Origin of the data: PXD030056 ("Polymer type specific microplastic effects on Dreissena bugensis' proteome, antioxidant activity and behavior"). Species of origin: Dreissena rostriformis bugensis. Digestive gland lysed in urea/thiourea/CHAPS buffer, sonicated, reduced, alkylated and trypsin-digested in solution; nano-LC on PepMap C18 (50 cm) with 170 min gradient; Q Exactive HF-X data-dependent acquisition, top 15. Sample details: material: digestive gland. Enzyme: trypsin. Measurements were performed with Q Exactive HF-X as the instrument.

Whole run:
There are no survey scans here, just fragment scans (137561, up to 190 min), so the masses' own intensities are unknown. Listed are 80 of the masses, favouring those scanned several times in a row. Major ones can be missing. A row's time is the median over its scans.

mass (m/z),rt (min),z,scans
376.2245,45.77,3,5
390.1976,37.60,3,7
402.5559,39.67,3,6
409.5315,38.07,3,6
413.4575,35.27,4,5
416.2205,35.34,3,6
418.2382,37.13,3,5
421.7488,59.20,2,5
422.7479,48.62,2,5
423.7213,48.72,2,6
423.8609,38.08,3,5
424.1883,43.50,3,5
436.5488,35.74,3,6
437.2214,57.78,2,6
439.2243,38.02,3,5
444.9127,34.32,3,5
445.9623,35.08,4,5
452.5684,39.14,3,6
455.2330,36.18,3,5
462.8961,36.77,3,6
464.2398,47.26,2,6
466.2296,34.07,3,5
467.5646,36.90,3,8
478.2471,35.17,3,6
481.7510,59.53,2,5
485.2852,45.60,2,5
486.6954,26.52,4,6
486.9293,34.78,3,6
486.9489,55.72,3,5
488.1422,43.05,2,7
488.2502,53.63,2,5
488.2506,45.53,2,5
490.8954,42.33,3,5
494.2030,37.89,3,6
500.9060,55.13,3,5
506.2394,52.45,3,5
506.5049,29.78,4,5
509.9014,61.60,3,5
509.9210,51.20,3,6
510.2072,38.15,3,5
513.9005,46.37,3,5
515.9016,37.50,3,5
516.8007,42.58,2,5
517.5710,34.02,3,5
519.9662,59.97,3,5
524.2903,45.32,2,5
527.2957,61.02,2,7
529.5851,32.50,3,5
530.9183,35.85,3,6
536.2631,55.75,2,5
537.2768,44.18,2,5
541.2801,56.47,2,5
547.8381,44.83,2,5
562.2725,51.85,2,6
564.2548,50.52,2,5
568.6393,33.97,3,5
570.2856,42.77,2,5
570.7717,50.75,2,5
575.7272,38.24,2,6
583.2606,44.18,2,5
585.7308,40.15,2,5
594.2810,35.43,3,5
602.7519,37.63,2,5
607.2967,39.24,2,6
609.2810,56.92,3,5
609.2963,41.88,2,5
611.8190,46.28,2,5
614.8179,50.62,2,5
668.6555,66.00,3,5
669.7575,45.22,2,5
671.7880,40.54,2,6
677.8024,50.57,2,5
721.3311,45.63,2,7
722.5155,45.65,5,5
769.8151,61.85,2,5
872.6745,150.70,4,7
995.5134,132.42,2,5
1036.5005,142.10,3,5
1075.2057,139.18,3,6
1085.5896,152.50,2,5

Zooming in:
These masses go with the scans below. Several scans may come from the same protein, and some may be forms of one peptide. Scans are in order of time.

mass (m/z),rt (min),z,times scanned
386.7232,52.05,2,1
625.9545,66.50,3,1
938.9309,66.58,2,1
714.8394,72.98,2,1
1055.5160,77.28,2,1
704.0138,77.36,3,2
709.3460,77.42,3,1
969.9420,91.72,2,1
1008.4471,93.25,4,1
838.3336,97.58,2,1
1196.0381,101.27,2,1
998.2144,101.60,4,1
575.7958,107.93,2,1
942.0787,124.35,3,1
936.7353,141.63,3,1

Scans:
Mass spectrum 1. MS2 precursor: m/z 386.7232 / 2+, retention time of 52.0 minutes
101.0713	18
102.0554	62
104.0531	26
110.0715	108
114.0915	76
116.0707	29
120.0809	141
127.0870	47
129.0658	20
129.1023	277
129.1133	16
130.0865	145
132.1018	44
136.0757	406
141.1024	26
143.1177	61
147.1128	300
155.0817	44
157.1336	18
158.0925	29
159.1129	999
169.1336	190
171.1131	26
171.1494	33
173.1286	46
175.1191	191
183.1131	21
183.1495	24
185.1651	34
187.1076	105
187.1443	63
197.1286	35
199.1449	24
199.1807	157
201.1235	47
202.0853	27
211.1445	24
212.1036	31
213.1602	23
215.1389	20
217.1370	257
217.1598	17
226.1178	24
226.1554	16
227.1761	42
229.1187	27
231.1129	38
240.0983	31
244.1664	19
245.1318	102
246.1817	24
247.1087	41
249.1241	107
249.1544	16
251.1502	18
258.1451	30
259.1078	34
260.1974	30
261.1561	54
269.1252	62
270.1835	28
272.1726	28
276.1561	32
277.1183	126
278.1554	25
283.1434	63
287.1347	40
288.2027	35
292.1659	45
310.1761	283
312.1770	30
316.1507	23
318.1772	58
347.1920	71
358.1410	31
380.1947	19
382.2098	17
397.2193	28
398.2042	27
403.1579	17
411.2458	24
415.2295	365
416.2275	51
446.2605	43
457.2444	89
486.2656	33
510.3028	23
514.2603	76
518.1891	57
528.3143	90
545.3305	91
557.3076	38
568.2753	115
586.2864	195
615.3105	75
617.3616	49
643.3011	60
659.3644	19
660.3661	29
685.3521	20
Interpreted peaks: 147.1128 -> y1 +K | 261.1561 -> y2 +N | 318.1772 -> y3 +G | 415.2295 -> y4 +P | 528.3143 -> y5 +I | 245.1318 -> b2 +IM | 129.1023 -> y1-H2O | 130.0865 -> y1-NH3 | 397.2193 -> y4-H2O | 398.2042 -> y4-NH3 | 217.1370 -> a2 | 104.0531 -> immonium M
Call: IMIPGNK (0.99)

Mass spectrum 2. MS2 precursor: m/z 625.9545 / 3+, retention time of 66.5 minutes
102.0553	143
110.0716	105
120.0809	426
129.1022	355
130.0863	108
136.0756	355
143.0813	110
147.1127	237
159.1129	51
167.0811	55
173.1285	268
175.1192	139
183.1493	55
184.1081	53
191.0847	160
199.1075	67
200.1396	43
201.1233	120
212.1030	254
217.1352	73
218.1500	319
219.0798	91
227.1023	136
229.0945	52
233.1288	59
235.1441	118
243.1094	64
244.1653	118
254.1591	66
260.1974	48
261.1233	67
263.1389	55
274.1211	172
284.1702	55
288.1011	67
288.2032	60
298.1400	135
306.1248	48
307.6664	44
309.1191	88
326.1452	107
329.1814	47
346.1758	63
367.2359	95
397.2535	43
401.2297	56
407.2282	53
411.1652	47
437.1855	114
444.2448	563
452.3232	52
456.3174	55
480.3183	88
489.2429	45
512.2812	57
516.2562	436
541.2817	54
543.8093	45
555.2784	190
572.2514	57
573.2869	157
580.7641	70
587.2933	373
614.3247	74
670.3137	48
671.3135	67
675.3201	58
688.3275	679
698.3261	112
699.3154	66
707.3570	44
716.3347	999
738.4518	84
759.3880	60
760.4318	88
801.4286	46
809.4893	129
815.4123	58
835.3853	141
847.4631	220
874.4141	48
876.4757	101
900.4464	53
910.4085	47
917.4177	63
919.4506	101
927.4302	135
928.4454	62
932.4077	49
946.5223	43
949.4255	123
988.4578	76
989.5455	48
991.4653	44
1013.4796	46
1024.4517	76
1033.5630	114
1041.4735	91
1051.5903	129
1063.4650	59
Interpreted peaks: 147.1127 -> y1 +K | 218.1500 -> y2 +A | 444.2448 -> y4 +PE | 573.2869 -> y5 +E | 835.3853 -> y7 +FD | 949.4255 -> y8 +N | 1063.4650 -> y9 +N | 580.7641 -> y10++ +P | 254.1591 -> b2 +RP | 401.2297 -> b3 +F | 516.2562 -> b4 +D | 587.2933 -> b5 +A | 716.3347 -> b6 +E | 927.4302 -> b8 +PN | 1041.4735 -> b9 +N | 129.1022 -> y1-H2O | 130.0863 -> y1-NH3 | 200.1396 -> y2-H2O | 201.1233 -> y2-NH3 | 329.1814 -> y3-H2O | 555.2784 -> y5-H2O | 932.4077 -> y8-NH3 | 572.2514 -> y10-NH3++ | 698.3261 -> b6-H2O | 699.3154 -> b6-NH3 | 910.4085 -> b8-NH3 | 1024.4517 -> b9-NH3 | 1013.4796 -> a9 | 184.1081 -> int PN-CO | 199.1075 -> int EP-CO | 212.1030 -> int PN | 227.1023 -> int EP | 229.0945 -> int NN | 298.1400 -> int AEP | 326.1452 -> int PNN | 102.0553 -> immonium E | 120.0809 -> immonium F
Call: RPFDAEPNNFDEPEAK (0.99)
Further peaks fit a co-eluting peptide: TVNQALLDLHK (2+, m/z 626.35): 284.1702 -> y2 | 397.2535 -> y3 | 512.2812 -> y4 | 738.4518 -> y6 | 809.4893 -> y7 | 1051.5903 -> y9

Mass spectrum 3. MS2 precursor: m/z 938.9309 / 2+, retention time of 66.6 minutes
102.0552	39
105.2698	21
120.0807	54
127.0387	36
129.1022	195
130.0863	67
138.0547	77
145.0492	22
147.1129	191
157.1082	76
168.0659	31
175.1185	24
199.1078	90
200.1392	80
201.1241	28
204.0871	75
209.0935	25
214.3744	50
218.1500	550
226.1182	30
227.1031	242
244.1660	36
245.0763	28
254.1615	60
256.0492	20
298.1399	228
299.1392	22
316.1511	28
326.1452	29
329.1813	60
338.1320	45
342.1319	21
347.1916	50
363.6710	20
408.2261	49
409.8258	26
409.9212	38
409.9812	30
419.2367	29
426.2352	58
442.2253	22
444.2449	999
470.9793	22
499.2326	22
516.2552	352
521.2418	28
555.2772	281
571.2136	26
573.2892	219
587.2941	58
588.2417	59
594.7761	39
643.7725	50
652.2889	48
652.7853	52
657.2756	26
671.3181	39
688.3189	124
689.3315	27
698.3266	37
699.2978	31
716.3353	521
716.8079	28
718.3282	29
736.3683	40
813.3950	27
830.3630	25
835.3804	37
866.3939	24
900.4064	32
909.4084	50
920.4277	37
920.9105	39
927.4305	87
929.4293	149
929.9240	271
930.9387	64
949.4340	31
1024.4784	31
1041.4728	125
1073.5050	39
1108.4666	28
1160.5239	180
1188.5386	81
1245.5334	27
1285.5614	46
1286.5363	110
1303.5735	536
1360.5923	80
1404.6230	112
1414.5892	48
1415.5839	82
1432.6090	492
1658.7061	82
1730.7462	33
Interpreted peaks: 147.1129 -> y1 +K | 218.1500 -> y2 +A | 347.1916 -> y3 +E | 444.2449 -> y4 +P | 573.2892 -> y5 +E | 688.3189 -> y6 +D | 835.3804 -> y7 +F | 949.4340 -> y8 +N | 1160.5239 -> y10 +PN | 1360.5923 -> y12 +AE | 254.1615 -> b2 +RP | 516.2552 -> b4 +FD | 587.2941 -> b5 +A | 716.3353 -> b6 +E | 813.3950 -> b7 +P | 927.4305 -> b8 +N | 1041.4728 -> b9 +N | 521.2418 -> b9++ | 1188.5386 -> b10 +F | 594.7761 -> b10++ | 1303.5735 -> b11 +D | 652.2889 -> b11++ | 1432.6090 -> b12 +E | 716.8079 -> b12++ | 1658.7061 -> b14 +PE | 129.1022 -> y1-H2O | 130.0863 -> y1-NH3 | 200.1392 -> y2-H2O | 201.1241 -> y2-NH3 | 329.1813 -> y3-H2O | 426.2352 -> y4-H2O | 555.2772 -> y5-H2O | 499.2326 -> b4-NH3 | 698.3266 -> b6-H2O | 1285.5614 -> b11-H2O | 1286.5363 -> b11-NH3 | 643.7725 -> b11-NH3++ | 1414.5892 -> b12-H2O | 1415.5839 -> b12-NH3 | 1404.6230 -> a12 | 929.4293 -> parent-H2O++ | 929.9240 -> parent-NH3++ | 199.1078 -> int EP-CO | 209.0935 -> int EP-H2O | 227.1031 -> int EP | 245.0763 -> int DE | 298.1399 -> int AEP | 326.1452 -> int PNN | 342.1319 -> int DEP | 588.2417 -> int PNNFD | 102.0552 -> immonium E | 120.0807 -> immonium F | 652.7853 -> b11++ isotope
Call: RPFDAEPNNFDEPEAK selected as M+1 (0.99)

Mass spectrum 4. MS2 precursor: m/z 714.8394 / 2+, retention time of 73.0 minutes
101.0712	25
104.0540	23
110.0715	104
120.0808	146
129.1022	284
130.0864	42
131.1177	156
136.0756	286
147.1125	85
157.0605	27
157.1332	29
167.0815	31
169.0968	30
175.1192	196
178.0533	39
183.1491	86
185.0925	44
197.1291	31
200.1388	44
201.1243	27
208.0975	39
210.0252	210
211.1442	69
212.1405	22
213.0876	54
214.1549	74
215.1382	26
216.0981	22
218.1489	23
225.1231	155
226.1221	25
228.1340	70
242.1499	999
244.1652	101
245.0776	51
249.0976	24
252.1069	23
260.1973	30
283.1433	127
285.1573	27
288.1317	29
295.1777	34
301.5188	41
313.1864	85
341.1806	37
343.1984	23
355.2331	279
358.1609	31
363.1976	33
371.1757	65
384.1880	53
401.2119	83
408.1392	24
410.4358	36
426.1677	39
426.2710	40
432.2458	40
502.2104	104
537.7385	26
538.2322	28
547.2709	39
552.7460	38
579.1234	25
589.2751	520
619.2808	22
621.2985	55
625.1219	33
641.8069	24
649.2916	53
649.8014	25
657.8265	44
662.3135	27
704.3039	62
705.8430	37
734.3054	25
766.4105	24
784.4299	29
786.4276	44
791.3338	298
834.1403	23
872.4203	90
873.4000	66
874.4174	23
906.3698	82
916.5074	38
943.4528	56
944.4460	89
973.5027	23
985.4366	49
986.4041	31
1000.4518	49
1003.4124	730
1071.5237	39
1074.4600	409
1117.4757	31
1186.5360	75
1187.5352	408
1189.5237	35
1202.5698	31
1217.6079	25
Interpreted peaks: 175.1192 -> y1 +R | 401.2119 -> y3 +PE | 589.2751 -> y5 +GM | 704.3039 -> y6 +N[Deamidated] | 791.3338 -> y7 +S | 906.3698 -> y8 +D | 1003.4124 -> y9 +P | 502.2104 -> y9++ | 1074.4600 -> y10 +A | 1187.5352 -> y11 +I | 242.1499 -> b2 +IQ | 355.2331 -> b3 +I | 426.2710 -> b4 +A | 384.1880 -> y3-NH3 | 649.2916 -> y12-H2O++ | 225.1231 -> b2-NH3 | 214.1549 -> a2 | 705.8430 -> parent-H2O++ | 169.0968 -> int AP | 185.0925 -> int PD-CO | 213.0876 -> int PD | 313.1864 -> int QIA | 101.0712 -> immonium Q | 104.0540 -> immonium M
Call: IQIAPDSN[Deamidated]GMPER (0.99)

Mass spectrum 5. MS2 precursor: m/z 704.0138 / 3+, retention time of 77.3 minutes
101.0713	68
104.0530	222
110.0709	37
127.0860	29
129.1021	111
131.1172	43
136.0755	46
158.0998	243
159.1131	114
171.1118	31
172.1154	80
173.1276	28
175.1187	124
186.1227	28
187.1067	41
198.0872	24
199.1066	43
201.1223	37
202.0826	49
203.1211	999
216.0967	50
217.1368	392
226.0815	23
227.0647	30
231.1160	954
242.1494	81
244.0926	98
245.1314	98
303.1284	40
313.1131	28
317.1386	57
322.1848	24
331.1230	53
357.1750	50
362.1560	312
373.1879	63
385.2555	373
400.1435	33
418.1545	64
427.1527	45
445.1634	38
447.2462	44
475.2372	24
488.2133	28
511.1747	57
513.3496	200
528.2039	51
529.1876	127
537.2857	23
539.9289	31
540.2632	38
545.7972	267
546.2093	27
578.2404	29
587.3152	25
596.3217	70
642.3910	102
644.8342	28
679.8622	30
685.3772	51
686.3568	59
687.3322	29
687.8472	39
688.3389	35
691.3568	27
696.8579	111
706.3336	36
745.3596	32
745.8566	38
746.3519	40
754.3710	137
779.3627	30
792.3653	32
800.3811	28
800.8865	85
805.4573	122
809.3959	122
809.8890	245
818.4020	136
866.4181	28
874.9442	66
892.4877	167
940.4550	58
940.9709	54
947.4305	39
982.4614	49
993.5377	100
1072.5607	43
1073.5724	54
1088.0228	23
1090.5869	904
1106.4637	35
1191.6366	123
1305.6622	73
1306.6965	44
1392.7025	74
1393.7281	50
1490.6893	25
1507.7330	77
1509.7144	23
Interpreted peaks: no ion series assigned
Call: no reliable match

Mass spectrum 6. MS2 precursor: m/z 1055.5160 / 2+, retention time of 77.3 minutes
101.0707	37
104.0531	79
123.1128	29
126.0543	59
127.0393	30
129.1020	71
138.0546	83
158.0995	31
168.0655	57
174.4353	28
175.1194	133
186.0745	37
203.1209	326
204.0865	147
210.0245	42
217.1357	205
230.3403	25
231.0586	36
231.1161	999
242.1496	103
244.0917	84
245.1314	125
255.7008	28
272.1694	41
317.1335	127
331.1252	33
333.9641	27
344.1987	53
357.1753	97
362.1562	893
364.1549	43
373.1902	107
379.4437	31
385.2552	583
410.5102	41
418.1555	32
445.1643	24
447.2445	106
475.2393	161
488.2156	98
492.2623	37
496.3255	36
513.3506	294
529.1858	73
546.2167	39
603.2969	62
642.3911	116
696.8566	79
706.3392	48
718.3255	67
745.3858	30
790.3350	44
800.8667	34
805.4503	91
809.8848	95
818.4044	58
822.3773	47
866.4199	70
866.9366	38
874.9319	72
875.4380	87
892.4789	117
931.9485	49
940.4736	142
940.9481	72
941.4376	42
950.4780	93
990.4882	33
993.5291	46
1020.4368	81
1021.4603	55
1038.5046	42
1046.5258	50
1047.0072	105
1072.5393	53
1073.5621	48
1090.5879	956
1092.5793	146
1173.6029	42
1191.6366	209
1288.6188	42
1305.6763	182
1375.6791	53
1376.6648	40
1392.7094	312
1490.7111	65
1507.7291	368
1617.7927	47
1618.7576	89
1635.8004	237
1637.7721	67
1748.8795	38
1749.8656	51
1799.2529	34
Interpreted peaks: no ion series assigned
Call: unidentified

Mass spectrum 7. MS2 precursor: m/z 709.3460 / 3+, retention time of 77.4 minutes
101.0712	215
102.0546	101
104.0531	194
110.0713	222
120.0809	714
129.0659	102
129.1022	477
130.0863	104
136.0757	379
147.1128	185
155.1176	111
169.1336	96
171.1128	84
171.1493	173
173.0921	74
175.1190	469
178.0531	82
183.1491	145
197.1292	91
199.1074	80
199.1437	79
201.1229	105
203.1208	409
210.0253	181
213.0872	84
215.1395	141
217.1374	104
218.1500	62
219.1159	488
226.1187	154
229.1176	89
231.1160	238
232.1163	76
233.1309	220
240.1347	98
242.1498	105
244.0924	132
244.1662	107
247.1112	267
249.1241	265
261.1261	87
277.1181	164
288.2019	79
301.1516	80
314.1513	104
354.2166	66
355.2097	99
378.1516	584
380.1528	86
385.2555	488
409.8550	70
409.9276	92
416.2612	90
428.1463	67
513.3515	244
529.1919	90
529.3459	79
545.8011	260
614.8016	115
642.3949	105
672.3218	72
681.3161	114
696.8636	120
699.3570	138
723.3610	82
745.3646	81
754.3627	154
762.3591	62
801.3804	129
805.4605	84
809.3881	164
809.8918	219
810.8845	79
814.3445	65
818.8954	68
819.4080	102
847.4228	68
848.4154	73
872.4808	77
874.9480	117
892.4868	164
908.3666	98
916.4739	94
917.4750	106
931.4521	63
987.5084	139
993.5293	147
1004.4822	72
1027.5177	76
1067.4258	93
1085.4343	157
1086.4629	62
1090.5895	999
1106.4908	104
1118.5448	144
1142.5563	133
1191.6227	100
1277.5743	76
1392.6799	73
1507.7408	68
Interpreted peaks: no ion series assigned
Call: unknown

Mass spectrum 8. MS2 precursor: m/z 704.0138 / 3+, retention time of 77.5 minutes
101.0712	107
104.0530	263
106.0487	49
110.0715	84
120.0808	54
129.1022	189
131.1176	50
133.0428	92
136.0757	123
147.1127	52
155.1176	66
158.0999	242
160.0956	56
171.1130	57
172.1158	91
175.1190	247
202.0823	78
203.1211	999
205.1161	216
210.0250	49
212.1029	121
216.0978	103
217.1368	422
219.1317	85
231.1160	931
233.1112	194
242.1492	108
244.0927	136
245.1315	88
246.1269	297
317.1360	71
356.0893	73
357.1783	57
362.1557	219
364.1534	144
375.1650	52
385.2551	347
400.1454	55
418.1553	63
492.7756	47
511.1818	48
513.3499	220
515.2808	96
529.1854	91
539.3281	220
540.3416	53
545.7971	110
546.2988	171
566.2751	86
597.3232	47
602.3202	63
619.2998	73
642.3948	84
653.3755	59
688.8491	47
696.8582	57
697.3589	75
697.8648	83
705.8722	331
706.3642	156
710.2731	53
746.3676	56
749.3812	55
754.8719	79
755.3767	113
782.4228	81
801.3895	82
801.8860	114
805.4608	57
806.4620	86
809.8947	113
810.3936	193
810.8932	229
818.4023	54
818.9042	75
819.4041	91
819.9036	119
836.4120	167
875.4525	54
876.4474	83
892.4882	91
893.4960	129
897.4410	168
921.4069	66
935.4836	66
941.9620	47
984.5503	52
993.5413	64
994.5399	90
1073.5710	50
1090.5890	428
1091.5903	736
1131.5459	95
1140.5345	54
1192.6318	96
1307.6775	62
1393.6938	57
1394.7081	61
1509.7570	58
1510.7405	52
Interpreted peaks: 175.1190 -> y1 +R | 385.2551 -> y3 +PL | 513.3499 -> y4 +K | 642.3948 -> y5 +E | 805.4608 -> y6 +Y | 1090.5890 -> y9 +P[Oxidation]TA | 545.7971 -> y9++ | 696.8582 -> y12++ +SNT | 818.4023 -> y14++ +QD | 231.1160 -> b2 +MV | 362.1557 -> b3 +M | 1073.5710 -> y9-NH3 | 809.8947 -> y14-NH3++ | 203.1211 -> a2 | 357.1783 -> int IQD | 418.1553 -> int DSNT | 101.0712 -> immonium Q | 104.0530 -> immonium M | 136.0757 -> immonium Y | 697.3589 -> y12++ isotope | 697.8648 -> y12++ 2nd isotope | 810.3936 -> y14-NH3++ isotope | 810.8932 -> y14-NH3++ 2nd isotope | 818.9042 -> y14++ isotope | 819.4041 -> y14++ 2nd isotope | 819.9036 -> y14++ 3rd isotope
Call: MVMIQDSNTP[Oxidation]TAYEKPLR (0.99)

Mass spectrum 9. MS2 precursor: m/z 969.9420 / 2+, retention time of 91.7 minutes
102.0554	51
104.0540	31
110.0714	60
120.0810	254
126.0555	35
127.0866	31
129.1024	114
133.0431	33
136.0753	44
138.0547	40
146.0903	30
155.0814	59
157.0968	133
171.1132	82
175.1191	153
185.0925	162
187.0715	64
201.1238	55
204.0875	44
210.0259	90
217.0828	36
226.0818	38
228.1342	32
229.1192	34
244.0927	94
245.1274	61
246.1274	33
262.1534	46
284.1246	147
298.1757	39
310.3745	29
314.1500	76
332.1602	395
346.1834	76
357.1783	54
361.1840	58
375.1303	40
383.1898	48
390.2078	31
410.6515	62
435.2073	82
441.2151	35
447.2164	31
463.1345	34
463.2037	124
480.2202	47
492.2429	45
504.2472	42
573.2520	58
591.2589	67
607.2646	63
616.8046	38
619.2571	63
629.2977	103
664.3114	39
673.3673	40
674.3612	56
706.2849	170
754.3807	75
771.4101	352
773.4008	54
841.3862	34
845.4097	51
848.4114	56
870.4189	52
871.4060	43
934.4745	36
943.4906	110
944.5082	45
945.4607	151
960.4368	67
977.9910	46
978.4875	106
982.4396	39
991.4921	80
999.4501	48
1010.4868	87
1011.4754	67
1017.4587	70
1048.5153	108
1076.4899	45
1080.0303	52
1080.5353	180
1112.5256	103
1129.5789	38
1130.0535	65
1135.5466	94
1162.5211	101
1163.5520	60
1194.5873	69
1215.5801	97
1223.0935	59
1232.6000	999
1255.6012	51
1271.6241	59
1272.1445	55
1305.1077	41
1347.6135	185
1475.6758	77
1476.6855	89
Interpreted peaks: 175.1191 -> y1 +R | 262.1534 -> y2 +S | 390.2078 -> y3 +Q | 504.2472 -> y4 +N | 674.3612 -> y6 +GL | 771.4101 -> y7 +P | 934.4745 -> y8 +Y | 991.4921 -> y9 +G | 1048.5153 -> y10 +G | 1135.5466 -> y11 +S | 1232.6000 -> y12 +P | 616.8046 -> y12++ | 1347.6135 -> y13 +D | 1475.6758 -> y14 +Q | 185.0925 -> b2 +SP | 332.1602 -> b3 +F | 463.2037 -> b4 +M | 591.2589 -> b5 +Q | 706.2849 -> b6 +D | 245.1274 -> y2-NH3 | 754.3807 -> y7-NH3 | 1215.5801 -> y12-NH3 | 314.1500 -> b3-H2O | 573.2520 -> b5-H2O | 157.0968 -> a2 | 435.2073 -> a4 | 960.4368 -> parent-H2O++ | 127.0866 -> int PG-CO | 155.0814 -> int PG | 171.1132 -> int GL | 228.1342 -> int LN | 244.0927 -> int QD | 375.1303 -> int MQD | 619.2571 -> int PFMQD | 104.0540 -> immonium M | 120.0810 -> immonium F | 136.0753 -> immonium Y | 1476.6855 -> y14 isotope
Call: SPFMQDPSGGYPGLNQSR selected as M+1 (0.99)

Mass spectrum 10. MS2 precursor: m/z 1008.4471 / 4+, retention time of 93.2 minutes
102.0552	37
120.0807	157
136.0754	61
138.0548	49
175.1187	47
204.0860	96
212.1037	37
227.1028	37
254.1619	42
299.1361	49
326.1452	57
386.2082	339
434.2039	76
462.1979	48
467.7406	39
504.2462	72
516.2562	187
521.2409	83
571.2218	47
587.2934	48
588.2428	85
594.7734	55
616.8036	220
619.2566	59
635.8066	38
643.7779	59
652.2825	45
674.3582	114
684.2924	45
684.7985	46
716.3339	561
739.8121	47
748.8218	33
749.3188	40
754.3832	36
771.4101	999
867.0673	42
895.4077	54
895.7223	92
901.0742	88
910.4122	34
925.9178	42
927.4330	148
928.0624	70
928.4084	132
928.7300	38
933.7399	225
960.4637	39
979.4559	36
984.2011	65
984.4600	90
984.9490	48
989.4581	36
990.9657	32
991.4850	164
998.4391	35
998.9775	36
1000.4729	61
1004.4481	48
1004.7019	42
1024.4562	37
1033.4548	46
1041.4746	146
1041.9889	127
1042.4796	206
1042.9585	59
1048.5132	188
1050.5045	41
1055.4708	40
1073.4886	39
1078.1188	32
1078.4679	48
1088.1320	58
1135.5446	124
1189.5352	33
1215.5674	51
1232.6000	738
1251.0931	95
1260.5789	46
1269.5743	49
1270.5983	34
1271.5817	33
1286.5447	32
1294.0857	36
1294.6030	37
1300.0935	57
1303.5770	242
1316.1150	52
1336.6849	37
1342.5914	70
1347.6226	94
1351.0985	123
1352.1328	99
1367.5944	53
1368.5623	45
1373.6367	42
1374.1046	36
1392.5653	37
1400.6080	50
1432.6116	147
Relative to scan 2, the neutral mass is about 2154.92 Da heavier. Shared peaks include that scan's b2, b4, b5, b6, b8 and b9.
Interpreted peaks: 175.1187 -> y1 +R | 504.2462 -> y4 +NQS | 674.3582 -> y6 +GL | 771.4101 -> y7 +P | 386.2082 -> y7++ | 467.7406 -> y8++ +Y | 991.4850 -> y9 +G | 1048.5132 -> y10 +G | 1135.5446 -> y11 +S | 1232.6000 -> y12 +P | 616.8036 -> y12++ | 1347.6226 -> y13 +D | 925.9178 -> y17++ | 1300.0935 -> y23++ | 867.0673 -> y23+++ | 254.1619 -> b2 +RP | 516.2562 -> b4 +FD | 587.2934 -> b5 +A | 716.3339 -> b6 +E | 927.4330 -> b8 +PN | 1041.4746 -> b9 +N | 521.2409 -> b9++ | 594.7734 -> b10++ +F | 1303.5770 -> b11 +D | 652.2825 -> b11++ | 1432.6116 -> b12 +E | 1342.5914 -> b22++ | 933.7399 -> b23+++ +D | 754.3832 -> y7-NH3 | 1215.5674 -> y12-NH3 | 1078.4679 -> y19-H2O++ | 1251.0931 -> y23-H3PO4++ | 910.4122 -> b8-NH3 | 1024.4562 -> b9-NH3 | 1286.5447 -> b11-NH3 | 643.7779 -> b11-NH3++ | 1041.9889 -> b18-H3PO4++ | 1351.0985 -> b23-H3PO4++ | 212.1037 -> int PN | 227.1028 -> int EP | 299.1361 -> int PSGG | 326.1452 -> int PNN | 462.1979 -> int PSGGY | 588.2428 -> int PNNFD | 619.2566 -> int PFMQD | 102.0552 -> immonium E | 120.0807 -> immonium F | 136.0754 -> immonium Y
Call: RPFDAEPNNFDEPEAKRS[Phospho]PFMQDPSGGYPGLNQSR (0.90)

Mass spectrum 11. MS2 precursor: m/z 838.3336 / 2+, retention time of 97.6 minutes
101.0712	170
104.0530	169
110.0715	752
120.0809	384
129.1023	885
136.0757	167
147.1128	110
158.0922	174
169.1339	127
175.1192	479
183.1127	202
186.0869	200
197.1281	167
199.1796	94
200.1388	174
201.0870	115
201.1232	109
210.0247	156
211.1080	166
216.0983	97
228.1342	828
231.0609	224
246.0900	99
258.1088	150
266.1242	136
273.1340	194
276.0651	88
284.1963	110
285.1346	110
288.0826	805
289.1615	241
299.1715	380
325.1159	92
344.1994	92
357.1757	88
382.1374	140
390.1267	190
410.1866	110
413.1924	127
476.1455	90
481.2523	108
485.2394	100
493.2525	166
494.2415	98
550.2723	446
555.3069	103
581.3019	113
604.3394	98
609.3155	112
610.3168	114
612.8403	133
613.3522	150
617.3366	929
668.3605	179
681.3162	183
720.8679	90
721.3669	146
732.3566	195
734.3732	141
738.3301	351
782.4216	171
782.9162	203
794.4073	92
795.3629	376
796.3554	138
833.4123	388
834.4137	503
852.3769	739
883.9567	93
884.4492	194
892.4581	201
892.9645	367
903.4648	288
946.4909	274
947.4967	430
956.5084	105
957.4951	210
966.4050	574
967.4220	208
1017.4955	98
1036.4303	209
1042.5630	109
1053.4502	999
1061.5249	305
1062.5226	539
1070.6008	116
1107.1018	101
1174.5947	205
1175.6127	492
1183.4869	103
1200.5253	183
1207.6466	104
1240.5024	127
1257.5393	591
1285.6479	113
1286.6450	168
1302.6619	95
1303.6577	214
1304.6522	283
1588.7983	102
Interpreted peaks: 175.1192 -> y1 +R | 289.1615 -> y3 +GG | 550.2723 -> y6 +FGG | 795.3629 -> y9 +MGG | 852.3769 -> y10 +G | 1053.4502 -> y12 +SN | 1200.5253 -> y13 +F | 1257.5393 -> y14 +G | 231.0609 -> b2 +DD | 288.0826 -> b3 +G | 476.1455 -> b5 +MG | 158.0922 -> y1-NH3 | 1036.4303 -> y12-NH3 | 1183.4869 -> y13-NH3 | 1240.5024 -> y14-NH3 | 246.0900 -> int GMG | 104.0530 -> immonium M | 120.0809 -> immonium F
Call: DDGMGFSNGMGGFGGGGR (0.98)

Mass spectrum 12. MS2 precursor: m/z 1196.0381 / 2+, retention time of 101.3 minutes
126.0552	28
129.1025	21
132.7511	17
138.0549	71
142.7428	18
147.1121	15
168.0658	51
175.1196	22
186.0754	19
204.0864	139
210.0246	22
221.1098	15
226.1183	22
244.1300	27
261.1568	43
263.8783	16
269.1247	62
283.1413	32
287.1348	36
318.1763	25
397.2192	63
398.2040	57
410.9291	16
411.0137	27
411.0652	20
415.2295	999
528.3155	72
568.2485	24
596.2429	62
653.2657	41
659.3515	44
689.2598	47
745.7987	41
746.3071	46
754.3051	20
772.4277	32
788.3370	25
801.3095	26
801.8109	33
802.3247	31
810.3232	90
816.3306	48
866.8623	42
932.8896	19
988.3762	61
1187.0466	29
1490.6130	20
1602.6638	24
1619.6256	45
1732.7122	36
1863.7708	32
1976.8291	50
Against scan 1, this peptide measures about 1618.63 Da heavier. Recurring here: that scan's y1, y2, y3, y4 and y5. Moved by the same mass: scan 1's b2 to 1863.7708 (b18 here).
Interpreted peaks: 147.1121 -> y1 +K | 261.1568 -> y2 +N | 318.1763 -> y3 +G | 415.2295 -> y4 +P | 528.3155 -> y5 +I | 659.3515 -> y6 +M | 772.4277 -> y7 +I | 596.2429 -> b6 | 653.2657 -> b7 +G | 816.3306 -> b8 +Y | 988.3762 -> b10 +GD | 689.2598 -> b14++ | 1490.6130 -> b15 +L | 745.7987 -> b15++ | 1619.6256 -> b16 +E | 810.3232 -> b16++ | 1732.7122 -> b17 +I | 866.8623 -> b17++ | 1863.7708 -> b18 +M | 1976.8291 -> b19 +I | 129.1025 -> y1-H2O | 244.1300 -> y2-NH3 | 397.2192 -> y4-H2O | 398.2040 -> y4-NH3 | 801.3095 -> b16-H2O++ | 801.8109 -> b16-NH3++ | 568.2485 -> a6 | 788.3370 -> a8 | 1187.0466 -> parent-H2O++ | 269.1247 -> int PGN | 746.3071 -> b15++ isotope
Call: AQGSDHGYGDMSGNLEIMIPGNK (0.98)

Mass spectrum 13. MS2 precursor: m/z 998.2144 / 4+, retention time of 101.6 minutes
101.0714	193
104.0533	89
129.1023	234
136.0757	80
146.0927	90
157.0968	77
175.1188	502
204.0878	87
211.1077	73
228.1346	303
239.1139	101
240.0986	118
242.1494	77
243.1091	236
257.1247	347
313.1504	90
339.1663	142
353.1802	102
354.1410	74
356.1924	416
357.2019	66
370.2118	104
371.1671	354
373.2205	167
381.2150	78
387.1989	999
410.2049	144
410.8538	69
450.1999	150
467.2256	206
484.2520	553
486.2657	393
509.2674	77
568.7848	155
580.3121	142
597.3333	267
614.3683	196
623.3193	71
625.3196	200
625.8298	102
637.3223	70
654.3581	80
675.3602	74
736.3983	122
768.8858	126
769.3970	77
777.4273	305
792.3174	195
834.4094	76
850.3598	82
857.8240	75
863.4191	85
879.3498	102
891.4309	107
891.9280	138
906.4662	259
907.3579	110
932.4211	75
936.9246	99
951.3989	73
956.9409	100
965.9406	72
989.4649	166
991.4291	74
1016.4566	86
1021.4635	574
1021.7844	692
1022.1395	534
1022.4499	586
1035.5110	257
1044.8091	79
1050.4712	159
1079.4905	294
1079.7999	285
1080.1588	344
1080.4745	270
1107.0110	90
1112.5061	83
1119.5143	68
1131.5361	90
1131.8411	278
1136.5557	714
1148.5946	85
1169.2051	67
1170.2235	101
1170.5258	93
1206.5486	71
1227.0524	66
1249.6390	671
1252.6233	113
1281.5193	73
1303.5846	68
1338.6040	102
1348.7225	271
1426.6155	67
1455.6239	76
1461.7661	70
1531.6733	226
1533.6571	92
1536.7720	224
Interpreted peaks: 175.1188 -> y1 +R | 387.1989 -> y3 +PD | 486.2657 -> y4 +V | 614.3683 -> y5 +K | 381.2150 -> y6++ +F | 1227.0524 -> y22++ | 228.1346 -> b2 +IN | 356.1924 -> b3 +Q | 484.2520 -> b4 +Q | 597.3333 -> b5 +L | 654.3581 -> b6 +G | 211.1077 -> b2-NH3 | 339.1663 -> b3-NH3 | 467.2256 -> b4-NH3 | 580.3121 -> b5-NH3 | 637.3223 -> b6-NH3 | 736.3983 -> b7-NH3 | 1136.5557 -> b11-NH3 | 371.1671 -> int NQQ | 101.0714 -> immonium Q | 104.0533 -> immonium M
Call: INQQLGVSSPQ[Deamidated]GGMHQQGDQMGGMGMVITEEFKVPDR selected as M+2 (0.25) or INQQLGVSSPQGGMHQQGDQMGGMGMVITEEFKVPDR selected as M+3 (0.25) or INQQLGVSSPQGGMHQQGDQ[Deamidated]MGGMGMVITEEFKVPDR selected as M+2 (0.15) or INQQLGVSSPQGGMHQ[Deamidated]QGDQMGGMGMVITEEFKVPDR selected as M+2 (0.10)

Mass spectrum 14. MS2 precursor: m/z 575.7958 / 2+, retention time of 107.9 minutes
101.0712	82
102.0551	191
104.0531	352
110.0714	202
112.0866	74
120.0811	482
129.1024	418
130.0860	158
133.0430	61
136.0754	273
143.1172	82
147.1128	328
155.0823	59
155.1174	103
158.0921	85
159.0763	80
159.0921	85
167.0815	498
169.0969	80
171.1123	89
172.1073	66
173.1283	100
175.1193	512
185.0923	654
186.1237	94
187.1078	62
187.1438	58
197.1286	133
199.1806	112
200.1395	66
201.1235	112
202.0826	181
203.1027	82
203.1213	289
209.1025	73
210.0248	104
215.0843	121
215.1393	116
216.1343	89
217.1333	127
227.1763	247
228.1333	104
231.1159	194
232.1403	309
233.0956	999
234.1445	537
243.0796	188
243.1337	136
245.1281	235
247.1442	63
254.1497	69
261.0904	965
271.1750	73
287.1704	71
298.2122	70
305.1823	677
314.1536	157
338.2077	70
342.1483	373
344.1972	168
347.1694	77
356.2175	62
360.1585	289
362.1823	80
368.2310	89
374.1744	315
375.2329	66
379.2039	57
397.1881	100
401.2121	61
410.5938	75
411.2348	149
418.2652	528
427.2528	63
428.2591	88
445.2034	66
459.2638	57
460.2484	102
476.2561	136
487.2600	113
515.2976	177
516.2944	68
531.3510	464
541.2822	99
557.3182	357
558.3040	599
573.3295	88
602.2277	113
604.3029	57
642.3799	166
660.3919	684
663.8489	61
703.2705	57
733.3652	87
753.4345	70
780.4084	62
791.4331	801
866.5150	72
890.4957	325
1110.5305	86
Interpreted peaks: 147.1128 -> y1 +K | 234.1445 -> y2 +S | 305.1823 -> y3 +A | 418.2652 -> y4 +L | 531.3510 -> y5 +L | 660.3919 -> y6 +E | 791.4331 -> y7 +M | 890.4957 -> y8 +V | 261.0904 -> b2 +EM | 360.1585 -> b3 +V | 129.1024 -> y1-H2O | 130.0860 -> y1-NH3 | 216.1343 -> y2-H2O | 287.1704 -> y3-H2O | 642.3799 -> y6-H2O | 243.0796 -> b2-H2O | 342.1483 -> b3-H2O | 602.2277 -> b5-H2O | 102.0551 -> a1 | 233.0956 -> a2 | 159.0763 -> int AS | 199.1806 -> int LL-CO | 203.1213 -> int MV-CO | 215.1393 -> int EL-CO | 227.1763 -> int LL | 231.1159 -> int MV | 243.1337 -> int EL | 298.2122 -> int LLA | 338.2077 -> int ELL-H2O | 356.2175 -> int ELL | 374.1744 -> int MEL | 427.2528 -> int ELLA | 487.2600 -> int MELL | 104.0531 -> immonium M
Call: EMVMELLASK (0.99)

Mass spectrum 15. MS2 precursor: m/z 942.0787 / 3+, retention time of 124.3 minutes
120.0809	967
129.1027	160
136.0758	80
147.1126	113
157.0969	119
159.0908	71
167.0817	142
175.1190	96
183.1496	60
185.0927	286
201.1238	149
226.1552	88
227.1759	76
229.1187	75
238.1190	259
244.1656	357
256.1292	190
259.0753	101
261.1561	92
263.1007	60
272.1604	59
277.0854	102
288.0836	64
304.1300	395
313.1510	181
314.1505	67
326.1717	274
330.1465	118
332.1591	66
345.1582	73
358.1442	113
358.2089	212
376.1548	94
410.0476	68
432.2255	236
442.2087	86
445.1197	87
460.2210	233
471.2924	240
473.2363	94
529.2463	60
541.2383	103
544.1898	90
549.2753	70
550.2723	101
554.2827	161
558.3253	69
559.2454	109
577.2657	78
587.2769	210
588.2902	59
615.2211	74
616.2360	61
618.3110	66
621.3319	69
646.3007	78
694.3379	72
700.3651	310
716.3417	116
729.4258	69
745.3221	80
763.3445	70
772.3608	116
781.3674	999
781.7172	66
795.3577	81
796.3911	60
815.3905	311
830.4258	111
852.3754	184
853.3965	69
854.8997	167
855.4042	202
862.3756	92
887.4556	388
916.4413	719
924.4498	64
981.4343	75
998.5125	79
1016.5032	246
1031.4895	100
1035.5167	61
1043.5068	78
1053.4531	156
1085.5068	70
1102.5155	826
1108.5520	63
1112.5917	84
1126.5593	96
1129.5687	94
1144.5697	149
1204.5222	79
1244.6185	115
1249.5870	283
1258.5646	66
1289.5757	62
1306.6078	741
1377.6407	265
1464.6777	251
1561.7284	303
Interpreted peaks: 175.1190 -> y1 +R | 550.2723 -> y6 | 795.3577 -> y9 +MGG | 852.3754 -> y10 +G | 1053.4531 -> y12 +SN | 277.0854 -> b2 +EM[Oxidation] | 376.1548 -> b3 +V | 259.0753 -> b2-H2O | 358.1442 -> b3-H2O | 120.0809 -> immonium F
Call: EM[Oxidation]VMELLASKDDGMGFSNGMGGFGGGGR selected as M+1 (0.80)

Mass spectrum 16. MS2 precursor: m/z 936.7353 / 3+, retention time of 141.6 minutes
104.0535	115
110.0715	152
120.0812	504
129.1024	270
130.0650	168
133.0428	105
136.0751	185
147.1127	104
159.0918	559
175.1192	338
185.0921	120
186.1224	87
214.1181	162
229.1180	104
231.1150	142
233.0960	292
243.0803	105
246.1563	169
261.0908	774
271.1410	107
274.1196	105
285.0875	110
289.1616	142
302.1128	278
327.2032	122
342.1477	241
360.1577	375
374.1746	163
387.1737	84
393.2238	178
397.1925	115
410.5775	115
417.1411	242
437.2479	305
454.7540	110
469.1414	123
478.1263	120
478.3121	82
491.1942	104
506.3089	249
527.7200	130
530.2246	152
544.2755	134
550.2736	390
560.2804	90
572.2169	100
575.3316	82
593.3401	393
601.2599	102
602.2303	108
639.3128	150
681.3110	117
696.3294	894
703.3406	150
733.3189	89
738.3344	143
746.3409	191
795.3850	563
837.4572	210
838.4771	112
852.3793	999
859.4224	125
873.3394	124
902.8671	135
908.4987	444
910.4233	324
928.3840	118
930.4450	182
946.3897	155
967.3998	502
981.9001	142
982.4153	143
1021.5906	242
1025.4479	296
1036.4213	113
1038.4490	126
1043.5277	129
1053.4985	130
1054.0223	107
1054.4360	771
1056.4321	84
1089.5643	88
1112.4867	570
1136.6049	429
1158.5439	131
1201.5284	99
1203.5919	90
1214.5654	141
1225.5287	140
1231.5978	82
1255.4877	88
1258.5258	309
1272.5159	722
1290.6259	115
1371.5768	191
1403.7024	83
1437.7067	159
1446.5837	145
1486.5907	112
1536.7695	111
Compared with scan 11, this peptide measures about 1132.53 Da heavier. The peaks in common include scan 11's y1, y3, y6 and y10.
Interpreted peaks: 175.1192 -> y1 +R | 289.1616 -> y3 +GG | 550.2736 -> y6 +FGG | 852.3793 -> y10 | 967.3998 -> y11 +N[Deamidated] | 1054.4360 -> y12 +S | 527.7200 -> y12++ | 601.2599 -> y13++ +F | 1258.5258 -> y14 +G | 1446.5837 -> y16 +GM | 902.8671 -> y19++ +KDD | 946.3897 -> y20++ +S | 981.9001 -> y21++ +A | 1038.4490 -> y22++ +L | 261.0908 -> b2 +EM | 360.1577 -> b3 +V | 491.1942 -> b4 +M | 733.3189 -> b6 +EL | 1036.4213 -> y12-H2O | 1371.5768 -> y15-H2O | 243.0803 -> b2-H2O | 342.1477 -> b3-H2O | 602.2303 -> b5-H2O | 233.0960 -> a2 | 374.1746 -> int MEL | 104.0535 -> immonium M | 120.0812 -> immonium F
Call: EMVMELLASKDDGMGFSN[Deamidated]GMGGFGGGGR (0.98)

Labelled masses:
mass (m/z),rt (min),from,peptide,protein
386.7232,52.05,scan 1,IMIPGNK,K Homology domain-containing protein (A0A9D4FE32)
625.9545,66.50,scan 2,RPFDAEPNNFDEPEAK,K Homology domain-containing protein (A0A9D4FE32)
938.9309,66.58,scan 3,RPFDAEPNNFDEPEAK selected as M+1,K Homology domain-containing protein (A0A9D4FE32)
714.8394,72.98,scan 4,IQIAPDSN[Deamidated]GMPER,K Homology domain-containing protein (A0A9D4FE32)
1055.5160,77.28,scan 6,unknown,-
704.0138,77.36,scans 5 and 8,MVMIQDSNTP[Oxidation]TAYEKPLR,K Homology domain-containing protein (A0A9D4FE32)
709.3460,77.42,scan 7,unknown,-
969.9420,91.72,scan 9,SPFMQDPSGGYPGLNQSR selected as M+1,K Homology domain-containing protein (A0A9D4FE32)
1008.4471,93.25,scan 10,RPFDAEPNNFDEPEAKRS[Phospho]PFMQDPSGGYPGLNQSR,K Homology domain-containing protein (A0A9D4FE32)
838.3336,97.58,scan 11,DDGMGFSNGMGGFGGGGR,K Homology domain-containing protein (A0A9D4FE32)
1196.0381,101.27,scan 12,AQGSDHGYGDMSGNLEIMIPGNK,K Homology domain-containing protein (A0A9D4FE32)
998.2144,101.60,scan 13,INQQLGVSSPQ[Deamidated]GGMHQQGDQMGGMGMVITEEFKVPDR selected as M+2 (only a guess),"a variant or close relative of K Homology domain-containing protein (A0A9D4FE32), if the peptide is right"
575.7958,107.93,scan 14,EMVMELLASK,K Homology domain-containing protein (A0A9D4FE32)
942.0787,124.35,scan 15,EM[Oxidation]VMELLASKDDGMGFSNGMGGFGGGGR selected as M+1 (uncertain),"K Homology domain-containing protein (A0A9D4FE32), if the peptide is right"
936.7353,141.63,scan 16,EMVMELLASKDDGMGFSN[Deamidated]GMGGFGGGGR,K Homology domain-containing protein (A0A9D4FE32)

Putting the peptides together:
- Scans 1, 2, 3, 4, 8, 9, 10, 11, 12, 14 and 16: 10 peptides of K Homology domain-containing protein (DPMN_150610, A0A9D4FE32, Dreissena polymorpha). These scans cover residues 37-71, 146-158, 183-205, 228-245 and 258-285 of its 669 residues. Scans 13 and 15 may belong here too.